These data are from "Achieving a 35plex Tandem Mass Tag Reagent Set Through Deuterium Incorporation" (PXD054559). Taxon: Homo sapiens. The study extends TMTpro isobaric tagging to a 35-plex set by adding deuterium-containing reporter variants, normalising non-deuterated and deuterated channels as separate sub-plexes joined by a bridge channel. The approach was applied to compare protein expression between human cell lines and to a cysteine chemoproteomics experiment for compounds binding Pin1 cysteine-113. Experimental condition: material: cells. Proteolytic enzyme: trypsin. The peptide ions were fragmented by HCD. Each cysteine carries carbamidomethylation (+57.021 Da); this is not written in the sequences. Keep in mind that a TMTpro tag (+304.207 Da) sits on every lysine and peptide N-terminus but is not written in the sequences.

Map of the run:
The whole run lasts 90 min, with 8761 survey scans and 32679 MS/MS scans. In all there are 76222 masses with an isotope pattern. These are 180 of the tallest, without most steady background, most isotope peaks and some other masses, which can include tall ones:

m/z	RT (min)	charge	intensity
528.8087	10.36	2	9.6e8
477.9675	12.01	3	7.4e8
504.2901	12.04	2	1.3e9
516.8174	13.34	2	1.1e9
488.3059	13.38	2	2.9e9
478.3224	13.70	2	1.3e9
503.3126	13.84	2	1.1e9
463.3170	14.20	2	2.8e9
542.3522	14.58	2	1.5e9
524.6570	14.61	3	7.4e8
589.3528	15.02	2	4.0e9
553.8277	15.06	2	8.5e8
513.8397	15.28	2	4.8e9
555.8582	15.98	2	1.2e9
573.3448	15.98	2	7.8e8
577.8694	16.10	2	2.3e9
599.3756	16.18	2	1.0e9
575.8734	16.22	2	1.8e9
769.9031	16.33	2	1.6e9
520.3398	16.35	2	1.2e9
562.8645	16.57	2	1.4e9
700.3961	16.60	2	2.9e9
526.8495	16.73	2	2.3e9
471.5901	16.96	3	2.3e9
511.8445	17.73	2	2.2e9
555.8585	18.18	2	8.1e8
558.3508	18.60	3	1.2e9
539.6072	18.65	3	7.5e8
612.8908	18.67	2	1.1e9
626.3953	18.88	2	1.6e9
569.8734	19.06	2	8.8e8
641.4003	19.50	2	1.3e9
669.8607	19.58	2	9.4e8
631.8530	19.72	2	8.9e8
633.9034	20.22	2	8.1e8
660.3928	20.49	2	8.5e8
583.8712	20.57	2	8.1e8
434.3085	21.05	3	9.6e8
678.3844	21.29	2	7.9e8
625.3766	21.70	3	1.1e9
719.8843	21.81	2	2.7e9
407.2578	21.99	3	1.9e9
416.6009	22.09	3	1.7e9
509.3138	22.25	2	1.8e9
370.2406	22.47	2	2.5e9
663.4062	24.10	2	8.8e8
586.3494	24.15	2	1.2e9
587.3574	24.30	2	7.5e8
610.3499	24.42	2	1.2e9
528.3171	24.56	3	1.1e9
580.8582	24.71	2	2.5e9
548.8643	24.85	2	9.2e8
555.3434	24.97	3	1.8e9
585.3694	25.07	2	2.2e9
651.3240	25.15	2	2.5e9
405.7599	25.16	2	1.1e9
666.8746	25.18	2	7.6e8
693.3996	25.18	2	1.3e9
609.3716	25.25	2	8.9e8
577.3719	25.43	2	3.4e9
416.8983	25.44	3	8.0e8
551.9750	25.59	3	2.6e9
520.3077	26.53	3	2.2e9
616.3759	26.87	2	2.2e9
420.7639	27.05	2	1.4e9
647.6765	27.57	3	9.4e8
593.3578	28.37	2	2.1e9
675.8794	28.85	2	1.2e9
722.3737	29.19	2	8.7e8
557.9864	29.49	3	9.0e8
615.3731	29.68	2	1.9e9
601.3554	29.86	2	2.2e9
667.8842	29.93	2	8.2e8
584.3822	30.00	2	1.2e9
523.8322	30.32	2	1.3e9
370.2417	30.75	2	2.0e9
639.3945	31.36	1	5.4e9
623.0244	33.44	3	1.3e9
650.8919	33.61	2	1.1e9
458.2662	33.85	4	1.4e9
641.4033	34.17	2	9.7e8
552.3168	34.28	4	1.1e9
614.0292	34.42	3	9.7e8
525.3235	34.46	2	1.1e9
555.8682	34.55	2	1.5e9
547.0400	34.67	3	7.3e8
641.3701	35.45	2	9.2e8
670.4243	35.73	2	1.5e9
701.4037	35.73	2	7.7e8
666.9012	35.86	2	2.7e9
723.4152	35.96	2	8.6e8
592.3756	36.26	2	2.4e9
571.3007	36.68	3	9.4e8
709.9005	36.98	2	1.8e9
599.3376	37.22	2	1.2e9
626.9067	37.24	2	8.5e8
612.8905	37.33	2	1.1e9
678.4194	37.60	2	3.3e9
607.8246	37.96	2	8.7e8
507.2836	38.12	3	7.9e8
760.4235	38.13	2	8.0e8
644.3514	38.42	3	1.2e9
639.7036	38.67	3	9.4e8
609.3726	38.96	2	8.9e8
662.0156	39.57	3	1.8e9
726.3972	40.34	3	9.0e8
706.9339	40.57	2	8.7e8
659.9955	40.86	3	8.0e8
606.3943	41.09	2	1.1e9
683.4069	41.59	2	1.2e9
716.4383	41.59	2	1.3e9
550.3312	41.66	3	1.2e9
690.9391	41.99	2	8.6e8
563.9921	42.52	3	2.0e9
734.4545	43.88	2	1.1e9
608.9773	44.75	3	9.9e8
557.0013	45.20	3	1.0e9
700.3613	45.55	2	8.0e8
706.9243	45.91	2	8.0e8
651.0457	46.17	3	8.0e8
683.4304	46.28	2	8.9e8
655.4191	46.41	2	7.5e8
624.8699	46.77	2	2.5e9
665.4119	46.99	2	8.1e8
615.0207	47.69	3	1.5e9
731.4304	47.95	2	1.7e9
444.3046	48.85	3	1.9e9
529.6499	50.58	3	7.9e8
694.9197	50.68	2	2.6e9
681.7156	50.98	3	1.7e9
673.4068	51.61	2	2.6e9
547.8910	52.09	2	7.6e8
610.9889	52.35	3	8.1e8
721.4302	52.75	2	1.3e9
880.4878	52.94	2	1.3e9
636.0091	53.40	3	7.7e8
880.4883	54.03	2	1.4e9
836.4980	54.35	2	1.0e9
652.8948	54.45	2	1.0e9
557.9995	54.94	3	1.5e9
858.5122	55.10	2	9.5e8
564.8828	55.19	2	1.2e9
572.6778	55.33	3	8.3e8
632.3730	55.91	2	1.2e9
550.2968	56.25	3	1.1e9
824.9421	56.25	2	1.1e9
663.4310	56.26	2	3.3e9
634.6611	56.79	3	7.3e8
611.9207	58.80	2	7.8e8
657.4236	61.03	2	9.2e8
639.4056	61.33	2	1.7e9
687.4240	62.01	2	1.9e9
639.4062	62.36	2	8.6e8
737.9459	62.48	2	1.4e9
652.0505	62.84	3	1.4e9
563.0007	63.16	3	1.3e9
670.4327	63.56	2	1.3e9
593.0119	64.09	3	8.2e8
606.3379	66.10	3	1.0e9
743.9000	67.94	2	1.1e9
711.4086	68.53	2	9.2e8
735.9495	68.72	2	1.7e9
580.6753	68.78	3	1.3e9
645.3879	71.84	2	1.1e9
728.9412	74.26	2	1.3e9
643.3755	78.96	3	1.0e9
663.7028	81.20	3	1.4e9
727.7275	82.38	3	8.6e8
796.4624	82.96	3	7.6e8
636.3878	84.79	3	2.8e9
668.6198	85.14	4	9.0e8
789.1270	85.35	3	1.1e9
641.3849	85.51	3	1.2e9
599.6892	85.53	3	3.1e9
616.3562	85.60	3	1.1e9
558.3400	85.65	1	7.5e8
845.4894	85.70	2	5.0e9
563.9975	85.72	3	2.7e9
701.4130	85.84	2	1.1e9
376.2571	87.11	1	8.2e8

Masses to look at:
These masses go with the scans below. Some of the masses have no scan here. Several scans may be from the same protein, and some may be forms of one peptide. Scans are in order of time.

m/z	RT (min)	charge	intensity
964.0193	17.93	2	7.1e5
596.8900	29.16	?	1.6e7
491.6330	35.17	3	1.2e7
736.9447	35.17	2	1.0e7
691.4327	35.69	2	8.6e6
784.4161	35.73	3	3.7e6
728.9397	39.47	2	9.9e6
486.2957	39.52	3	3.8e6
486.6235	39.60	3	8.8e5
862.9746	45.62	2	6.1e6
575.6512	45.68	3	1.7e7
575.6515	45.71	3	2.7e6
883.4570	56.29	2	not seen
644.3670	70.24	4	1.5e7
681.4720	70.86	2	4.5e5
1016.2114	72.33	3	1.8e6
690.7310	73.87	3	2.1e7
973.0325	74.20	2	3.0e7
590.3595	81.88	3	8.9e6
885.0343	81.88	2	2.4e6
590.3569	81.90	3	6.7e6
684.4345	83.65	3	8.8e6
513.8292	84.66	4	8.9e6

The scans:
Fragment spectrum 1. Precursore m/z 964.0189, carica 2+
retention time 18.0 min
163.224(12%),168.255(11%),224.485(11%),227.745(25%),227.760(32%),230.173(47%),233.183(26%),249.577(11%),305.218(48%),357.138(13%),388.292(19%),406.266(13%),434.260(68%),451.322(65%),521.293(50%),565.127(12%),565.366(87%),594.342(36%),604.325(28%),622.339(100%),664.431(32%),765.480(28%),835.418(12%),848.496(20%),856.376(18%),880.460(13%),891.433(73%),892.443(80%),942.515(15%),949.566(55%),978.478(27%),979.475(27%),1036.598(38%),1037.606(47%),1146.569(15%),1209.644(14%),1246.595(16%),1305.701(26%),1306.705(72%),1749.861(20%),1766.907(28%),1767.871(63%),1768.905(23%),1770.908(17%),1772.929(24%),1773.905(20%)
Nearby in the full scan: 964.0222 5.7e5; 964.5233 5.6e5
Shortlist:
  ESTPGDSPSTVNK	secure, 99%
Source protein: Ubiquitin-associated protein 2 (UBAP2, Q5T6F2)
Identified fragments: 305.218 = whole tag; 406.266 = a1; 434.260 = b1; 451.322 = y1; 521.293 = b2; 565.366 = y2; 594.342 = a3; 604.325 = b3-H2O; 622.339 = b3; 664.431 = y3; 765.480 = y4; 891.433 = b6; 892.443 = b6 iso1; 949.566 = y6; 978.478 = b7; 979.475 = b7 iso1; 1036.598 = y7; 1037.606 = y7 iso1; 1305.701 = y10

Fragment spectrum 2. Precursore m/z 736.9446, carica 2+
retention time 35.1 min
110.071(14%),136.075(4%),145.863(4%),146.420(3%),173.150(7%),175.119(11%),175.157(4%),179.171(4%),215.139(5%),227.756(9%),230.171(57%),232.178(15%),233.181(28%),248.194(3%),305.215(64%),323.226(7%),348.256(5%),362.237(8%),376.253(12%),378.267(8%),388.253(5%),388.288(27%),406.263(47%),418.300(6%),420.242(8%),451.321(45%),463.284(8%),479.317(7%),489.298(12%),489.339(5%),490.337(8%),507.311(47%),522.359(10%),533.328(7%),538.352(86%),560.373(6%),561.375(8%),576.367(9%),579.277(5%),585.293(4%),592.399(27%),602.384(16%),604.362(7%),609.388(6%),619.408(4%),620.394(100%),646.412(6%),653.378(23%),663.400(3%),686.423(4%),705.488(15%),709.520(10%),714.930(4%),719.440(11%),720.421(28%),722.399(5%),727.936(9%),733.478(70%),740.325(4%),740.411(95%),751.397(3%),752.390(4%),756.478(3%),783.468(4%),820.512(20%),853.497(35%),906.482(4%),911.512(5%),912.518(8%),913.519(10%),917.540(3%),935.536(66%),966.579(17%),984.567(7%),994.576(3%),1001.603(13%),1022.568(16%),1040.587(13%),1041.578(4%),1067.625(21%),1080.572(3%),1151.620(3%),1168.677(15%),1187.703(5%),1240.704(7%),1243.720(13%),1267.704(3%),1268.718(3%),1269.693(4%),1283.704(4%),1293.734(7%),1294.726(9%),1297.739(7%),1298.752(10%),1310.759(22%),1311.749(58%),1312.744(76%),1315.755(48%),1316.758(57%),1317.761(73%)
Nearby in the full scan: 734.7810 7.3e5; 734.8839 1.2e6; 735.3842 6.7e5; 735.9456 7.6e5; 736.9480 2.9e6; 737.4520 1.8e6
Shortlist:
  TTLISDSK	secure, 99%
Source protein: Golgin subfamily A member 4 (GOLGA4, Q13439)
Identified fragments: 215.139 = internal TL; 305.215 = whole tag; 378.267 = a1; 406.263 = b1; 451.321 = y1; 479.317 = a2; 489.298 = b2-H2O; 507.311 = b2; 538.352 = y2; 592.399 = a3; 602.384 = b3-H2O; 620.394 = b3; 653.378 = y3; 705.488 = a4; 722.399 = y4-H2O; 727.936 = p-H2O++; 733.478 = b4; 740.411 = y4; 820.512 = b5; 853.497 = y5; 935.536 = b6; 966.579 = y6; 994.576 = a7; 1022.568 = b7; 1067.625 = y7

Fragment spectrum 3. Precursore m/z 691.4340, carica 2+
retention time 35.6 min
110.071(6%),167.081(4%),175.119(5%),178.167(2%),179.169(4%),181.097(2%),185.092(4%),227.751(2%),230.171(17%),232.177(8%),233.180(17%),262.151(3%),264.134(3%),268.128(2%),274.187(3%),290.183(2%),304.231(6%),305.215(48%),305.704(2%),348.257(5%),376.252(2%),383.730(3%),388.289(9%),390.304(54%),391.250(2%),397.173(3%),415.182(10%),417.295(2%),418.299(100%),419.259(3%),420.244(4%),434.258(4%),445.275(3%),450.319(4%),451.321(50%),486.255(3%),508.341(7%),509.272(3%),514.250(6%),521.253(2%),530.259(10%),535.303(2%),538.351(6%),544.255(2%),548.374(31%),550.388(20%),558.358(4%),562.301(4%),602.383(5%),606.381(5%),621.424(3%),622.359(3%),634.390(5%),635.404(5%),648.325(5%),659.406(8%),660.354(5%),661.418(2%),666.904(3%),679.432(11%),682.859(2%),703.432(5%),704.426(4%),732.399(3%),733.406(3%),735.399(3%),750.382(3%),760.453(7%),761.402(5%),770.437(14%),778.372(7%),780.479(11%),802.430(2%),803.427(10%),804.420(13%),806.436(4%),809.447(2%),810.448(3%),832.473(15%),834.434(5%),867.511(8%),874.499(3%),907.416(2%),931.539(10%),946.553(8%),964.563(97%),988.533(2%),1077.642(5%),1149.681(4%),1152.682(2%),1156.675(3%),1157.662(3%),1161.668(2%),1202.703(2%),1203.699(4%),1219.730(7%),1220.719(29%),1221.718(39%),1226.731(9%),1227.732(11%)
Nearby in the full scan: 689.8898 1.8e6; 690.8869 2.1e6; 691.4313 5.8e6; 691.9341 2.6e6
Shortlist:
  LPSTEVK	probable, 90%
  IPSTEVK	outside chance, 10%
The I/L forms fit the peaks equally well.
Source protein: Isoform 4 of Nuclear factor NF-kappa-B p100 subunit (NFKB2, Q00653-4) (or a close relative)
Identified fragments, assuming the first: 167.081 = internal PS-H2O; 185.092 = internal PS; 305.215 = whole tag; 390.304 = a1; 415.182 = internal PSTE; 418.299 = b1; 434.258 = y5++; 451.321 = y1; 514.250 = internal PSTEV; 550.388 = y2; 602.383 = b3; 661.418 = y3-H2O; 679.432 = y3; 703.432 = b4; 780.479 = y4; 832.473 = b5; 867.511 = y5; 931.539 = b6; 946.553 = y6-H2O; 964.563 = y6

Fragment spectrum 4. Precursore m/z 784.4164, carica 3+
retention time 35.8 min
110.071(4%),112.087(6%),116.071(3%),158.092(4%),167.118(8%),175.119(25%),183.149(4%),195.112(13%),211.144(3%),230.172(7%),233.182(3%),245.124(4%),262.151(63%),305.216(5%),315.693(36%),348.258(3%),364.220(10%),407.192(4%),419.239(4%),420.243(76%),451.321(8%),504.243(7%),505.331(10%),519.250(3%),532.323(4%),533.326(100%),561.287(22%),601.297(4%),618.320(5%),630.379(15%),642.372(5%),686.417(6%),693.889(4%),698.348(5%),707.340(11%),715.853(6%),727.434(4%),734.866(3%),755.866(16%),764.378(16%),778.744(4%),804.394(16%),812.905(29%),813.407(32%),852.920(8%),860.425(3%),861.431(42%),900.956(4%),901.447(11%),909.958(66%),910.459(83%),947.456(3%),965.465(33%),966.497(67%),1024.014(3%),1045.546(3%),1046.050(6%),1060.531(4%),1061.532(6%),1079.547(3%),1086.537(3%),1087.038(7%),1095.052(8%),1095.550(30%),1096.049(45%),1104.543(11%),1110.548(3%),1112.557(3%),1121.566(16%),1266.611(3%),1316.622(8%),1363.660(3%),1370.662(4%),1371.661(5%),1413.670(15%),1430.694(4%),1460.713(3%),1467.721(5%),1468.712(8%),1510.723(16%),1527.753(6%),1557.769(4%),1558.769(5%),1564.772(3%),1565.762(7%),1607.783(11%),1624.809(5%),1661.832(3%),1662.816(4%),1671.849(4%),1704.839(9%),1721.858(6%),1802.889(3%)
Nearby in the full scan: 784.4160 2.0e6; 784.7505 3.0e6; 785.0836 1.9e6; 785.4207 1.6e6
Shortlist:
  DLPPPPPPDRPYSVGAESR	secure, 99%
Source protein: E3 ubiquitin-protein ligase CBL (CBL, P22681)
Identified fragments: 112.087 = imm. R-NH3; 158.092 = y1-NH3; 167.118 = internal PP-CO; 175.119 = y1; 183.149 = internal LP-CO; 195.112 = internal PP; 211.144 = internal LP; 245.124 = y2-NH3; 262.151 = y2; 305.216 = whole tag; 407.192 = internal PPPD; 420.243 = b1; 504.243 = internal PPPPD; 505.331 = a2; 519.250 = y5; 533.326 = b2; 561.287 = y10++; 601.297 = y6-NH3; 618.320 = y6; 630.379 = b3; 693.889 = b10++; 707.340 = y13-NH3++; 715.853 = y13++; 727.434 = b4; 755.866 = y14-NH3++; 764.378 = y14++; 778.744 = p-NH3+++; 804.394 = y15-NH3++; 812.905 = y15++; 813.407 = y15++ iso1; 852.920 = y16-NH3++; 861.431 = y16++; 900.956 = y17-H2O++; 901.447 = y17-NH3++; 909.958 = y17++; 910.459 = y17++ iso1; 947.456 = y9-H2O; 965.465 = y9; 966.497 = y18++; 1045.546 = b17++; 1046.050 = b17++ iso1; 1104.543 = y10-NH3; 1121.566 = y10; 1316.622 = y12-NH3; 1413.670 = y13-NH3; 1430.694 = y13; 1510.723 = y14-NH3; 1527.753 = y14; 1607.783 = y15-NH3; 1624.809 = y15; 1704.839 = y16-NH3; 1721.858 = y16

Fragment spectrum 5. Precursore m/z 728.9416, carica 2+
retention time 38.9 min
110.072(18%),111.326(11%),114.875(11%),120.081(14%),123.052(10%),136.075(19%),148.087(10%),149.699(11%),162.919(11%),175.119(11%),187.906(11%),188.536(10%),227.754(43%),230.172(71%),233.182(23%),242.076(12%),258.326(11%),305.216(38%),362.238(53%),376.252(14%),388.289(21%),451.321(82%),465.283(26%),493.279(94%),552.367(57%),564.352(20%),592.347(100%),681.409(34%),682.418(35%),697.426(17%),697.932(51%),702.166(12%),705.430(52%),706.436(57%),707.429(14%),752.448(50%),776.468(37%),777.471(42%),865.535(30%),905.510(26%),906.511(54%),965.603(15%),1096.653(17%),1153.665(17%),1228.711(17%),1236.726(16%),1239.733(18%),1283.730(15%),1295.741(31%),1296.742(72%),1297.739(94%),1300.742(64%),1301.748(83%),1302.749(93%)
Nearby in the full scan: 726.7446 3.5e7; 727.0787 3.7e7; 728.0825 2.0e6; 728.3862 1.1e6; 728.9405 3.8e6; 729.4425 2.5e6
Shortlist:
  GMVIAETK	secure, 99%
Source protein: Golgin subfamily A member 4 (GOLGA4, Q13439)
Identified fragments: 305.216 = whole tag; 362.238 = b1; 451.321 = y1; 465.283 = a2; 493.279 = b2; 552.367 = y2; 564.352 = a3; 592.347 = b3; 681.409 = y3; 705.430 = b4; 752.448 = y4; 776.468 = b5; 865.535 = y5; 905.510 = b6

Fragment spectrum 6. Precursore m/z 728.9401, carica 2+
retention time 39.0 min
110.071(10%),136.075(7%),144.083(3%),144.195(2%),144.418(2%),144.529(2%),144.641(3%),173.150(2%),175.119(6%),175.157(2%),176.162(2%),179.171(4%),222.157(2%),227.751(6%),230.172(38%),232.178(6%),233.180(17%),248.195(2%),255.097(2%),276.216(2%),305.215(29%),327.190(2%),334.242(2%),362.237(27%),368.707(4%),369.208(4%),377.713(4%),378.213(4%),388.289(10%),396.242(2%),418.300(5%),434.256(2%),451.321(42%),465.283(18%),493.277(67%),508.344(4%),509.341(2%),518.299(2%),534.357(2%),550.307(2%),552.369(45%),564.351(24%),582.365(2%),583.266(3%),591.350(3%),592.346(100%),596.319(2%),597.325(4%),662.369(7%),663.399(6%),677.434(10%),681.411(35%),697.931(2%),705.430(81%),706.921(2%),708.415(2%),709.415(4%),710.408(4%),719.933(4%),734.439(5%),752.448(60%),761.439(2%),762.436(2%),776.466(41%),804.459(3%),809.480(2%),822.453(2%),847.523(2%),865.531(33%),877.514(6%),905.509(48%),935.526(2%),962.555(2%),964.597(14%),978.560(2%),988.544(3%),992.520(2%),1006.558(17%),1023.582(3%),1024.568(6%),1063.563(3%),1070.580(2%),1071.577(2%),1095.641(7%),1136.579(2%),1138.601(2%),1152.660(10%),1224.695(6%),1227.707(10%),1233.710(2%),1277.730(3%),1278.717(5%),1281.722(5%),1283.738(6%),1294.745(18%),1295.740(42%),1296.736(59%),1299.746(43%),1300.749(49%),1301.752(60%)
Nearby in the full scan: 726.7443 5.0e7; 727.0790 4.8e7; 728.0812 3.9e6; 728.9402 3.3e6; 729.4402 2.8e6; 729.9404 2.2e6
Same precursor as scan 5 and at about the same time. The peaks in common include scan 5's b4, b5, b6, y1, y2, y3, y4 and y5.
Shortlist:
  GMVIAETK	secure, 99%
Source protein: Golgin subfamily A member 4 (GOLGA4, Q13439)
Identified fragments: 305.215 = whole tag; 334.242 = a1; 362.237 = b1; 451.321 = y1; 465.283 = a2; 493.277 = b2; 534.357 = y2-H2O; 552.369 = y2; 564.351 = a3; 592.346 = b3; 663.399 = y3-H2O; 677.434 = a4; 681.411 = y3; 705.430 = b4; 719.933 = p-H2O++; 734.439 = y4-H2O; 752.448 = y4; 776.466 = b5; 847.523 = y5-H2O; 865.531 = y5; 877.514 = a6; 905.509 = b6; 964.597 = y6; 978.560 = a7; 988.544 = b7-H2O; 1006.558 = b7; 1095.641 = y7

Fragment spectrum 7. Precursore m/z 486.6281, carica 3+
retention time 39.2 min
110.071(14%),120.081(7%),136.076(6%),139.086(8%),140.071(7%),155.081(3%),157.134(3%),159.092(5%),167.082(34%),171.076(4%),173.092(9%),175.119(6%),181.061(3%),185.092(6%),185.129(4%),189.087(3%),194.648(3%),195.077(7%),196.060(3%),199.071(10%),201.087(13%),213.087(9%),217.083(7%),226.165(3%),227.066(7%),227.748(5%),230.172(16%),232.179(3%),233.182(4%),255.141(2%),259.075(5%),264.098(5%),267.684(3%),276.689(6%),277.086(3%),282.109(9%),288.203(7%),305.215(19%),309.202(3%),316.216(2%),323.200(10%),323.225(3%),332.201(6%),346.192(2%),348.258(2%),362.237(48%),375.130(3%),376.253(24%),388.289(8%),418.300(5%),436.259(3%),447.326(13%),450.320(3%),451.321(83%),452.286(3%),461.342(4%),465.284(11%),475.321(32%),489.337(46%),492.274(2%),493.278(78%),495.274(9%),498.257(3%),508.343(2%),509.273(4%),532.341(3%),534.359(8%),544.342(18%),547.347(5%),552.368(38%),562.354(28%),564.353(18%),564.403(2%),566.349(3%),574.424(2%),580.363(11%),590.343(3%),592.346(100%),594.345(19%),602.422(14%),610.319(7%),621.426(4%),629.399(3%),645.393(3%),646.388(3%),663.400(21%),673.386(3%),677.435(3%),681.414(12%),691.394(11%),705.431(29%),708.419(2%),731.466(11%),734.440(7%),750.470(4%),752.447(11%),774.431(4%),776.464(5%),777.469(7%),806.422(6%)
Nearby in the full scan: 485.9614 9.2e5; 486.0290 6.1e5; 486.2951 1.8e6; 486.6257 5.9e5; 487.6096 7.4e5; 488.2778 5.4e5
Shortlist:
  GMVIAETK isolated at M+1	secure, 99%
Source protein: Golgin subfamily A member 4 (GOLGA4, Q13439)
Identified fragments: 157.134 = internal IA-CO; 173.092 = internal AE-CO; 185.129 = internal IA; 201.087 = internal AE; 226.165 = y1++; 267.684 = y2-H2O++; 276.689 = y2++; 305.215 = whole tag; 332.201 = y3-H2O++; 362.237 = b1; 451.321 = y1; 465.284 = a2; 493.278 = b2; 534.359 = y2-H2O; 552.368 = y2; 564.353 = a3; 592.346 = b3; 663.400 = y3-H2O; 677.435 = a4; 681.414 = y3; 705.431 = b4; 734.440 = y4-H2O; 752.447 = y4; 776.464 = b5; 777.469 = b5 iso1

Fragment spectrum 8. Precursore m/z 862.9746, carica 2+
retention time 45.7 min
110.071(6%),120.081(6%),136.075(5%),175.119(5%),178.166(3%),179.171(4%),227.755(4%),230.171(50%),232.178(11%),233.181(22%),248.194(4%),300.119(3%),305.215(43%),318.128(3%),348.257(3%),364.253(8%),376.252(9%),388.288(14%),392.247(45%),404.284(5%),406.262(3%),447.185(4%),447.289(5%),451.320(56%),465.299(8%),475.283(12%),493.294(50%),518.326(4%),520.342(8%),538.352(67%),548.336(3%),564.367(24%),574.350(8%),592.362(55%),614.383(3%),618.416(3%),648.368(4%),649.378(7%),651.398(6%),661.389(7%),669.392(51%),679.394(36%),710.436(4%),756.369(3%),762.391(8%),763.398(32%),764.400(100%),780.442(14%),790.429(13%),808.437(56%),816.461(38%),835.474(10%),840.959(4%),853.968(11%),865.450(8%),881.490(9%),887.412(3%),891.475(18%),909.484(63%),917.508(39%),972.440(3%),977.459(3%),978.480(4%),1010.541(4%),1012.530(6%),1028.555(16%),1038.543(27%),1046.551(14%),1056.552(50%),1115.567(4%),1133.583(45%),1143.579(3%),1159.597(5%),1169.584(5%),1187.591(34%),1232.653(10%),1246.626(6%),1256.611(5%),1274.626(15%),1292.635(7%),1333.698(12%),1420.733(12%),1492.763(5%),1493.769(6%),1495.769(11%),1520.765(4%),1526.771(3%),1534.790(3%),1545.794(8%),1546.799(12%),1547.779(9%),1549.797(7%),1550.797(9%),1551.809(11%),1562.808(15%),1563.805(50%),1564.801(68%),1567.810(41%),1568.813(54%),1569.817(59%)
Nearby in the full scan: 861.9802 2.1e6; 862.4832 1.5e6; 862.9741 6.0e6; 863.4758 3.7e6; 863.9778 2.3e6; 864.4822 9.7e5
Shortlist:
  STVSETFMSK	secure, 99%
Source protein: SLIT-ROBO Rho GTPase-activating protein 2 (SRGAP2, O75044) (or a close relative)
Identified fragments: 120.081 = imm. F; 300.119 = internal SET-H2O; 305.215 = whole tag; 318.128 = internal SET; 364.253 = a1; 392.247 = b1; 451.320 = y1; 465.299 = a2; 475.283 = b2-H2O; 493.294 = b2; 520.342 = y2-H2O; 538.352 = y2; 564.367 = a3; 574.350 = b3-H2O; 592.362 = b3; 651.398 = a4; 661.389 = b4-H2O; 669.392 = y3; 679.394 = b4; 780.442 = a5; 790.429 = b5-H2O; 808.437 = b5; 816.461 = y4; 853.968 = p-H2O++; 881.490 = a6; 891.475 = b6-H2O; 909.484 = b6; 917.508 = y5; 1028.555 = a7; 1038.543 = b7-H2O; 1046.551 = y6; 1056.552 = b7; 1115.567 = y7-H2O; 1133.583 = y7; 1159.597 = a8; 1169.584 = b8-H2O; 1187.591 = b8; 1232.653 = y8; 1246.626 = a9; 1256.611 = b9-H2O; 1274.626 = b9; 1333.698 = y9

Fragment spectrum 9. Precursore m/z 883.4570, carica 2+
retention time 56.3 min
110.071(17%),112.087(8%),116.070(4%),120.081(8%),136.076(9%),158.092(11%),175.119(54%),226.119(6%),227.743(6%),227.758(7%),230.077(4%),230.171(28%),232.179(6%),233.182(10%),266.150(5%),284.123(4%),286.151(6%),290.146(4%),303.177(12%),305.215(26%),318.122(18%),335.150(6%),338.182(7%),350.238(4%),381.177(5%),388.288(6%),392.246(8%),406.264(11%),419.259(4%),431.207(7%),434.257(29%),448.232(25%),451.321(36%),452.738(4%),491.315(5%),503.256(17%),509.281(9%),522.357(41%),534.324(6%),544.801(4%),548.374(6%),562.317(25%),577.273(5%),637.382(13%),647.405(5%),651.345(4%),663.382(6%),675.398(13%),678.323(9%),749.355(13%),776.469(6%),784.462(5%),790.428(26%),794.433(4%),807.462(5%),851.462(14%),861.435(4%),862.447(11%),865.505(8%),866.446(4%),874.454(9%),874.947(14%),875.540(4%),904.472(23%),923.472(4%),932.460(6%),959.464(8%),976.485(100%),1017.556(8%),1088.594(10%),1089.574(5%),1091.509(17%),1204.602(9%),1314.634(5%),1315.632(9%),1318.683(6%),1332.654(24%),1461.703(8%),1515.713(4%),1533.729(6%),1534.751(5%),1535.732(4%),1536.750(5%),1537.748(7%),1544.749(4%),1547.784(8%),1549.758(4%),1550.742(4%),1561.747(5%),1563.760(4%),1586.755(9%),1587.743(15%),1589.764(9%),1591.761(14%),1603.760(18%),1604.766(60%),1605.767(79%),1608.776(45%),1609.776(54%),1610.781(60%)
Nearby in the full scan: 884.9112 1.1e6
Shortlist:
  EQIDNLATELCR	secure, 99%
Source protein: SNARE-associated protein Snapin (SNAPIN, O95295)
Identified fragments: 112.087 = imm. R-NH3; 158.092 = y1-NH3; 175.119 = y1; 305.215 = whole tag; 318.122 = y2-NH3; 335.150 = y2; 406.264 = a1; 431.207 = y3-NH3; 434.257 = b1; 448.232 = y3; 534.324 = a2; 562.317 = b2; 577.273 = y4; 647.405 = a3; 675.398 = b3; 678.323 = y5; 749.355 = y6; 790.428 = b4; 862.447 = y7; 874.454 = p-H2O++; 874.947 = p-NH3++; 904.472 = b5; 959.464 = y8-NH3; 976.485 = y8; 1017.556 = b6; 1088.594 = b7; 1091.509 = y9; 1204.602 = y10; 1314.634 = y11-H2O; 1315.632 = y11-NH3; 1318.683 = b9; 1332.654 = y11

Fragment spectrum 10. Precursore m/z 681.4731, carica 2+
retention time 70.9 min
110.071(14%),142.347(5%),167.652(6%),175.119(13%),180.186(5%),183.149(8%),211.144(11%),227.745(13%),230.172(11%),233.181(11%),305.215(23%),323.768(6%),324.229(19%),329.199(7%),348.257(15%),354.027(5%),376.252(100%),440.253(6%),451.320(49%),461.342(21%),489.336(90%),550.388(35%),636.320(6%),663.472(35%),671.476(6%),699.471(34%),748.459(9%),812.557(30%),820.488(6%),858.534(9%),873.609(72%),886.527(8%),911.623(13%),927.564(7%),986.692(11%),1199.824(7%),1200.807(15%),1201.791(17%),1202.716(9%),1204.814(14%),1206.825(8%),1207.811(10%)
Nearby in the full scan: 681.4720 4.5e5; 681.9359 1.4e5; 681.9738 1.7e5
Shortlist:
  ALPIIVK	probable, 90%
Source protein: Ubiquitin-like domain-containing CTD phosphatase 1 (UBLCP1, Q8WVY7)
Identified fragments: 183.149 = internal LP-CO; 211.144 = internal LP; 305.215 = whole tag; 324.229 = internal LPI; 348.257 = a1; 376.252 = b1; 451.320 = y1; 461.342 = a2; 489.336 = b2; 550.388 = y2; 663.472 = y3; 671.476 = a4; 699.471 = b4; 812.557 = b5; 873.609 = y5; 911.623 = b6; 986.692 = y6

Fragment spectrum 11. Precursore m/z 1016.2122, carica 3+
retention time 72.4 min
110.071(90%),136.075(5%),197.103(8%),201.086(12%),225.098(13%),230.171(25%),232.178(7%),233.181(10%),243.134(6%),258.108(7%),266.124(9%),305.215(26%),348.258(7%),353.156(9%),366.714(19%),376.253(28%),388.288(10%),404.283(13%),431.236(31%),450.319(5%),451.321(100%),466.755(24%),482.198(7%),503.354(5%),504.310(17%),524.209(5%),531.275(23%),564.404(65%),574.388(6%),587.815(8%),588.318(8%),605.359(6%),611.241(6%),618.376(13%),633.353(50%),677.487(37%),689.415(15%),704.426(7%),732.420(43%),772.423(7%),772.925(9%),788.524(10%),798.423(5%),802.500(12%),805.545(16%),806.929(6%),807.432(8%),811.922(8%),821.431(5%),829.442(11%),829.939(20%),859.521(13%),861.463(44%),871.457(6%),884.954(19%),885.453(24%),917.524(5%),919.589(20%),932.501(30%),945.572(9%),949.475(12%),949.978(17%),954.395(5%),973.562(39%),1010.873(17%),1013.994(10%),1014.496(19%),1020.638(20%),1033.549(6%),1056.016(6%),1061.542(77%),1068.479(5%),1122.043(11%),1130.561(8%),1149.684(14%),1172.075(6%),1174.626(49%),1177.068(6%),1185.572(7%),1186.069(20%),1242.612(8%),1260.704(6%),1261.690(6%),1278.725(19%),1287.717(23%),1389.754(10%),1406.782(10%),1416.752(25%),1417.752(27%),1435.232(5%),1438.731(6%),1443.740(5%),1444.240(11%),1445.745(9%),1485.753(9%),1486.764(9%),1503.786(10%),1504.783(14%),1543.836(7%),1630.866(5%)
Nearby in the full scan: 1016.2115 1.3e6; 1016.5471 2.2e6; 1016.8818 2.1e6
Shortlist:
  AQEVEAELLESHQEETNQLLK	secure, 99%
Source protein: Golgin subfamily A member 4 (GOLGA4, Q13439)
Identified fragments: 110.071 = imm. H; 197.103 = internal SH-CO; 201.086 = internal EA; 225.098 = internal SH; 243.134 = internal EL; 258.108 = internal QE; 266.124 = internal HQ; 305.215 = whole tag; 348.258 = a1; 353.156 = internal SHQ; 376.253 = b1; 451.321 = y1; 482.198 = internal ESHQ; 504.310 = b2; 524.209 = internal HQEE; 564.404 = y2; 605.359 = a3; 633.353 = b3; 677.487 = y3; 704.426 = a4; 732.420 = b4; 772.423 = y10++; 772.925 = y10++ iso1; 788.524 = y4-NH3; 805.545 = y4; 806.929 = y11-H2O++; 807.432 = y11-NH3++; 811.922 = b12-H2O++; 861.463 = b5; 871.457 = y12-H2O++; 884.954 = b13++; 885.453 = b13++ iso1; 919.589 = y5; 932.501 = b6; 949.475 = b14++; 949.978 = b14++ iso1; 1013.994 = b15++; 1014.496 = b15++ iso1; 1020.638 = y6; 1033.549 = a7; 1056.016 = b16-NH3++; 1061.542 = b7; 1149.684 = y7; 1174.626 = b8; 1177.068 = b18-NH3++; 1185.572 = b18++; 1260.704 = y8-H2O; 1261.690 = y8-NH3; 1278.725 = y8; 1287.717 = b9; 1389.754 = y9-NH3; 1406.782 = y9; 1416.752 = b10; 1417.752 = b10 iso1; 1486.764 = b11-NH3; 1503.786 = b11; 1504.783 = b11 iso1; 1543.836 = y10; 1630.866 = y11

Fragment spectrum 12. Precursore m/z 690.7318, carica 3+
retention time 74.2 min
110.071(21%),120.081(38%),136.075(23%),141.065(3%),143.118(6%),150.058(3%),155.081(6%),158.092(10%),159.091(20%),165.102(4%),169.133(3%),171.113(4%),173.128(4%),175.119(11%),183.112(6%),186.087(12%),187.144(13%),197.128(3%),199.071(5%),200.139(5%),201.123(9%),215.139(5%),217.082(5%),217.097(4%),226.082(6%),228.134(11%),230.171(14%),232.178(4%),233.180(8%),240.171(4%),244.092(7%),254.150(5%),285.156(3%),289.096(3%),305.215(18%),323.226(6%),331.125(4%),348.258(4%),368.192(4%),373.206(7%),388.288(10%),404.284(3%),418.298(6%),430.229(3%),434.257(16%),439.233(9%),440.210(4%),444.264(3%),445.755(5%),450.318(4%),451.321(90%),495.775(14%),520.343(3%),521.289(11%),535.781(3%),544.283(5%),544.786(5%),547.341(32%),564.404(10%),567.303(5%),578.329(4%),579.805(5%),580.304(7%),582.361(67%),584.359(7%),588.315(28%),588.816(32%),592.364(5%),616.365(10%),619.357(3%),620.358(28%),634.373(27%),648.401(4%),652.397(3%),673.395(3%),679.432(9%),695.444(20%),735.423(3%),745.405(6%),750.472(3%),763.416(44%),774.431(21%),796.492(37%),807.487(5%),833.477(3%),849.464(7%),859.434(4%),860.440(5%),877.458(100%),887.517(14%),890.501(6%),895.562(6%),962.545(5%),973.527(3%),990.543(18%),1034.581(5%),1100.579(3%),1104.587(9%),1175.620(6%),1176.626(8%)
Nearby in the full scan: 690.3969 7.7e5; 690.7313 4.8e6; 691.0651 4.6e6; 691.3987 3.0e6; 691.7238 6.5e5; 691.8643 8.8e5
Shortlist:
  ELSENINAVTLMK	secure, 99%
Source protein: Golgin subfamily A member 4 (GOLGA4, Q13439)
Identified fragments: 143.118 = internal AV-CO; 158.092 = internal NA-CO; 171.113 = internal AV; 173.128 = internal LS-CO; 183.112 = internal LS-H2O; 186.087 = internal NA; 187.144 = internal TL-CO; 197.128 = internal TL-H2O; 199.071 = internal SE-H2O; 200.139 = internal NI-CO; 201.123 = internal LS; 215.139 = internal TL; 217.082 = internal SE; 226.082 = internal EN-H2O; 228.134 = internal NI; 244.092 = internal EN; 285.156 = internal NAV; 305.215 = whole tag; 331.125 = internal SEN; 434.257 = b1; 451.321 = y1; 547.341 = b2; 582.361 = y2; 616.365 = b3-H2O; 634.373 = b3; 695.444 = y3; 735.423 = a4; 745.405 = b4-H2O; 763.416 = b4; 796.492 = y4; 849.464 = a5; 860.440 = b5-NH3; 877.458 = b5; 895.562 = y5; 962.545 = a6; 990.543 = b6; 1104.587 = b7; 1175.620 = b8; 1176.626 = b8 iso1

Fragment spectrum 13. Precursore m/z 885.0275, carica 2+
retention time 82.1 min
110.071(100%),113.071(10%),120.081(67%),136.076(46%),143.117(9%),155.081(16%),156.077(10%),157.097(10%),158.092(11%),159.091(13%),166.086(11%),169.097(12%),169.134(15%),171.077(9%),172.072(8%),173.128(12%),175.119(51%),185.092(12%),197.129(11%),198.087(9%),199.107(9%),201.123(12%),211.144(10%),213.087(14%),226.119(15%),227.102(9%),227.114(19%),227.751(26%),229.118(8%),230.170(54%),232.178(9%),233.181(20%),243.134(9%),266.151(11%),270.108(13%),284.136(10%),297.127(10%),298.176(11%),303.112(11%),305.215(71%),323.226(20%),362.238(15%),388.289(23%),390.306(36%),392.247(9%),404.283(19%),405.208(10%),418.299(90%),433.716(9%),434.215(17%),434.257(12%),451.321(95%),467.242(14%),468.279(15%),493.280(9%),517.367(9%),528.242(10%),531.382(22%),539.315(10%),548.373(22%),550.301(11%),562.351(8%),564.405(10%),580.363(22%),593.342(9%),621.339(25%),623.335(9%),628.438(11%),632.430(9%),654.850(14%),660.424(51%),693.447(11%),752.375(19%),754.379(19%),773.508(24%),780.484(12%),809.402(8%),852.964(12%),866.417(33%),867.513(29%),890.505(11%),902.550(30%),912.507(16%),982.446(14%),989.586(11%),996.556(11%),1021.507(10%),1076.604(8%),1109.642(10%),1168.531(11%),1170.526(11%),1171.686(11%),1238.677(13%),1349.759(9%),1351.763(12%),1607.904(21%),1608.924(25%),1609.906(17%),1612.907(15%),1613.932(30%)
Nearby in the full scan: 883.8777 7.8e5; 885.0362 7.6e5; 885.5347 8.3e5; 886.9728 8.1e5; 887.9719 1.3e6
Shortlist:
  ILELESSLEK	secure, 99%
Source protein: Golgin subfamily A member 4 (GOLGA4, Q13439)
Identified fragments: 305.215 = whole tag; 390.306 = a1; 418.299 = b1; 434.257 = y5++; 451.321 = y1; 531.382 = b2; 562.351 = y2-H2O; 580.363 = y2; 632.430 = a3; 660.424 = b3; 693.447 = y3; 773.508 = b4; 780.484 = y4; 867.513 = y5; 902.550 = b5; 989.586 = b6; 996.556 = y6; 1076.604 = b7; 1109.642 = y7; 1171.686 = b8-H2O; 1238.677 = y8; 1351.763 = y9

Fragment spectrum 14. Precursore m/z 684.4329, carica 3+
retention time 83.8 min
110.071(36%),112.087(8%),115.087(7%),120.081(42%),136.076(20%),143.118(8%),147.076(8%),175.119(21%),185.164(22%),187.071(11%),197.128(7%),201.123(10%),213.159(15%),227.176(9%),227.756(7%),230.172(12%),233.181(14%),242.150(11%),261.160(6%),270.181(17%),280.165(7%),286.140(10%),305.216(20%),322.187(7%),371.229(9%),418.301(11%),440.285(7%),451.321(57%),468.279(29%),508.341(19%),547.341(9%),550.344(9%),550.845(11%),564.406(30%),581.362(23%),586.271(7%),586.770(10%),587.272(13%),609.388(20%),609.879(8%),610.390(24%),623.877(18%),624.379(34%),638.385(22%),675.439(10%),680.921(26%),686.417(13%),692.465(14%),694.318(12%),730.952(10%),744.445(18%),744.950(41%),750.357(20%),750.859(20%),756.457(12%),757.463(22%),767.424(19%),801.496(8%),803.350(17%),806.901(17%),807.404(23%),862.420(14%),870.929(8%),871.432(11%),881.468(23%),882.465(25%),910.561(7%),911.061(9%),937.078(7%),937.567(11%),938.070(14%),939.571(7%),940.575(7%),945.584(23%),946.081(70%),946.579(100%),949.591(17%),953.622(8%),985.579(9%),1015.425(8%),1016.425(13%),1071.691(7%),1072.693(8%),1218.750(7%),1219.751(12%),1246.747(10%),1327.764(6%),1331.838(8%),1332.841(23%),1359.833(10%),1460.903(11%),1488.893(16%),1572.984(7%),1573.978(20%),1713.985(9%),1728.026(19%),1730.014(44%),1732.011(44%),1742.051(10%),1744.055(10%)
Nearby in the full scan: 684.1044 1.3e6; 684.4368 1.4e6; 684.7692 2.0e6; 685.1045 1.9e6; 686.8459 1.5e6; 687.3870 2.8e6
Shortlist:
  IERPVTVFLQLK	secure, 99%
Source protein: Isoform 4 of Nuclear factor NF-kappa-B p100 subunit (NFKB2, Q00653-4) (or a close relative)
Identified fragments: 112.087 = imm. R-NH3; 120.081 = imm. F; 305.216 = whole tag; 418.301 = b1; 451.321 = y1; 547.341 = b2; 550.344 = b7++; 550.845 = b7++ iso1; 564.406 = y2; 623.877 = b8++; 675.439 = a3; 686.417 = b3-NH3; 692.465 = y3; 744.445 = b10++; 1218.750 = a8; 1246.747 = b8; 1331.838 = y9-NH3; 1359.833 = b9

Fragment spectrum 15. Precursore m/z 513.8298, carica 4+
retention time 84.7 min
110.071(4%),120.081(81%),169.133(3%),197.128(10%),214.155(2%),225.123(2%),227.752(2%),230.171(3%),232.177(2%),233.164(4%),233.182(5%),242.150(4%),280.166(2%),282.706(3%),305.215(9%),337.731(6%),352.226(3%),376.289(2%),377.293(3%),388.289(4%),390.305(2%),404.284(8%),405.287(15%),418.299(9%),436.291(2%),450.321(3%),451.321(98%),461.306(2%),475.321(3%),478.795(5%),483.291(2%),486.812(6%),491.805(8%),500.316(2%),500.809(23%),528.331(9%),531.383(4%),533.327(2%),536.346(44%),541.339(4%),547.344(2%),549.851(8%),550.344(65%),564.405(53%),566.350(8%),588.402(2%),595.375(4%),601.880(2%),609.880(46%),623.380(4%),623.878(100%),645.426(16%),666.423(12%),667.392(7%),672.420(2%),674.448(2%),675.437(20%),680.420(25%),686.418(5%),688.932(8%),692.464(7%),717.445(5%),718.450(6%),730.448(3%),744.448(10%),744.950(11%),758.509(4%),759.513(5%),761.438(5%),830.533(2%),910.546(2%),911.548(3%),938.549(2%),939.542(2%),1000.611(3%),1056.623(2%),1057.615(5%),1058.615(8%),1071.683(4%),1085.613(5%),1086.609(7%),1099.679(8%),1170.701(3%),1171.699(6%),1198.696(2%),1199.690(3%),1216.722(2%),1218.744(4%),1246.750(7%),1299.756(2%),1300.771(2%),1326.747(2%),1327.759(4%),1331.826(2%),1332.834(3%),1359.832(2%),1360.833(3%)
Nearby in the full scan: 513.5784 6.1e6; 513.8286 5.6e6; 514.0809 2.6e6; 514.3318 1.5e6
Shortlist:
  IERPVTVFLQLK isolated at M+1	secure, 99%
Source protein: Isoform 4 of Nuclear factor NF-kappa-B p100 subunit (NFKB2, Q00653-4) (or a close relative)
Identified fragments: 120.081 = imm. F; 169.133 = internal PV-CO; 197.128 = internal PV; 214.155 = internal LQ-CO; 242.150 = internal LQ; 282.706 = y2++; 305.215 = whole tag; 352.226 = b3++; 390.305 = a1; 418.299 = b1; 451.321 = y1; 491.805 = b6-H2O++; 500.809 = b6++; 541.339 = b7-H2O++; 547.344 = b2; 550.344 = b7++; 564.405 = y2; 623.878 = b8++; 666.423 = y9-NH3++; 680.420 = b9++; 686.418 = b3-NH3; 692.464 = y3; 744.448 = b10++; 744.950 = b10++ iso1; 1000.611 = b6; 1071.683 = a7; 1099.679 = b7; 1246.750 = b8; 1331.826 = y9-NH3; 1332.834 = y9-NH3 iso1; 1359.832 = b9; 1360.833 = b9 iso1

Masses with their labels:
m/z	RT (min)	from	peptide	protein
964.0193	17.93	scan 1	ESTPGDSPSTVNK	UBAP2
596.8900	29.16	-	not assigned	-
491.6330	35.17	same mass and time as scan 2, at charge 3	TTLISDSK	GOLGA4
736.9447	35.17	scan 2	TTLISDSK	GOLGA4
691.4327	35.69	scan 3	LPSTEVK	NFKB2 (or a close relative)
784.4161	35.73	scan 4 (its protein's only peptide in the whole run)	DLPPPPPPDRPYSVGAESR	CBL (rests on one peptide)
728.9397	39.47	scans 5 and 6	GMVIAETK	GOLGA4
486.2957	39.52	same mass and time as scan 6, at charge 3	GMVIAETK	GOLGA4
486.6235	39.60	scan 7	GMVIAETK isolated at M+1	GOLGA4
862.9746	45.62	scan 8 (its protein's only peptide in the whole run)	STVSETFMSK	SRGAP2 (or a close relative) (rests on one peptide)
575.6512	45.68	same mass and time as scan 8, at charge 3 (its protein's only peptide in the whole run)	STVSETFMSK	SRGAP2 (or a close relative) (rests on one peptide)
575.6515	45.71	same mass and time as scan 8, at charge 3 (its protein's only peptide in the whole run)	STVSETFMSK	SRGAP2 (or a close relative) (rests on one peptide)
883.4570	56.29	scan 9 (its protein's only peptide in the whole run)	EQIDNLATELCR	SNAPIN (rests on one peptide)
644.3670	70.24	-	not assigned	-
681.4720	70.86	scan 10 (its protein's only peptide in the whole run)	ALPIIVK	UBLCP1 (rests on one peptide)
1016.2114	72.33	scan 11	AQEVEAELLESHQEETNQLLK	GOLGA4
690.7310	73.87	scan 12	ELSENINAVTLMK	GOLGA4
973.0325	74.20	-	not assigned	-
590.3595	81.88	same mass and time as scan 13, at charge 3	ILELESSLEK	GOLGA4
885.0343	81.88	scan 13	ILELESSLEK	GOLGA4
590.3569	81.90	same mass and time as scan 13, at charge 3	ILELESSLEK	GOLGA4
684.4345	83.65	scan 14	IERPVTVFLQLK	NFKB2 (or a close relative)
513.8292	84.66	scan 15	IERPVTVFLQLK isolated at M+1	NFKB2 (or a close relative)

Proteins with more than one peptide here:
- Scans 2, 5, 6, 7, 11, 12 and 13: 5 peptides of Golgin subfamily A member 4 (GOLGA4, Q13439). These scans cover residues 363-370, 569-578, 1347-1359, 2023-2043 and 2116-2123 of its 2230 residues.
- Scans 3, 14 and 15: 2 peptides of Isoform 4 of Nuclear factor NF-kappa-B p100 subunit (NFKB2, Q00653-4). These scans cover residues 299-310 and 856-862 of its 899 residues. Each could also come from a close relative.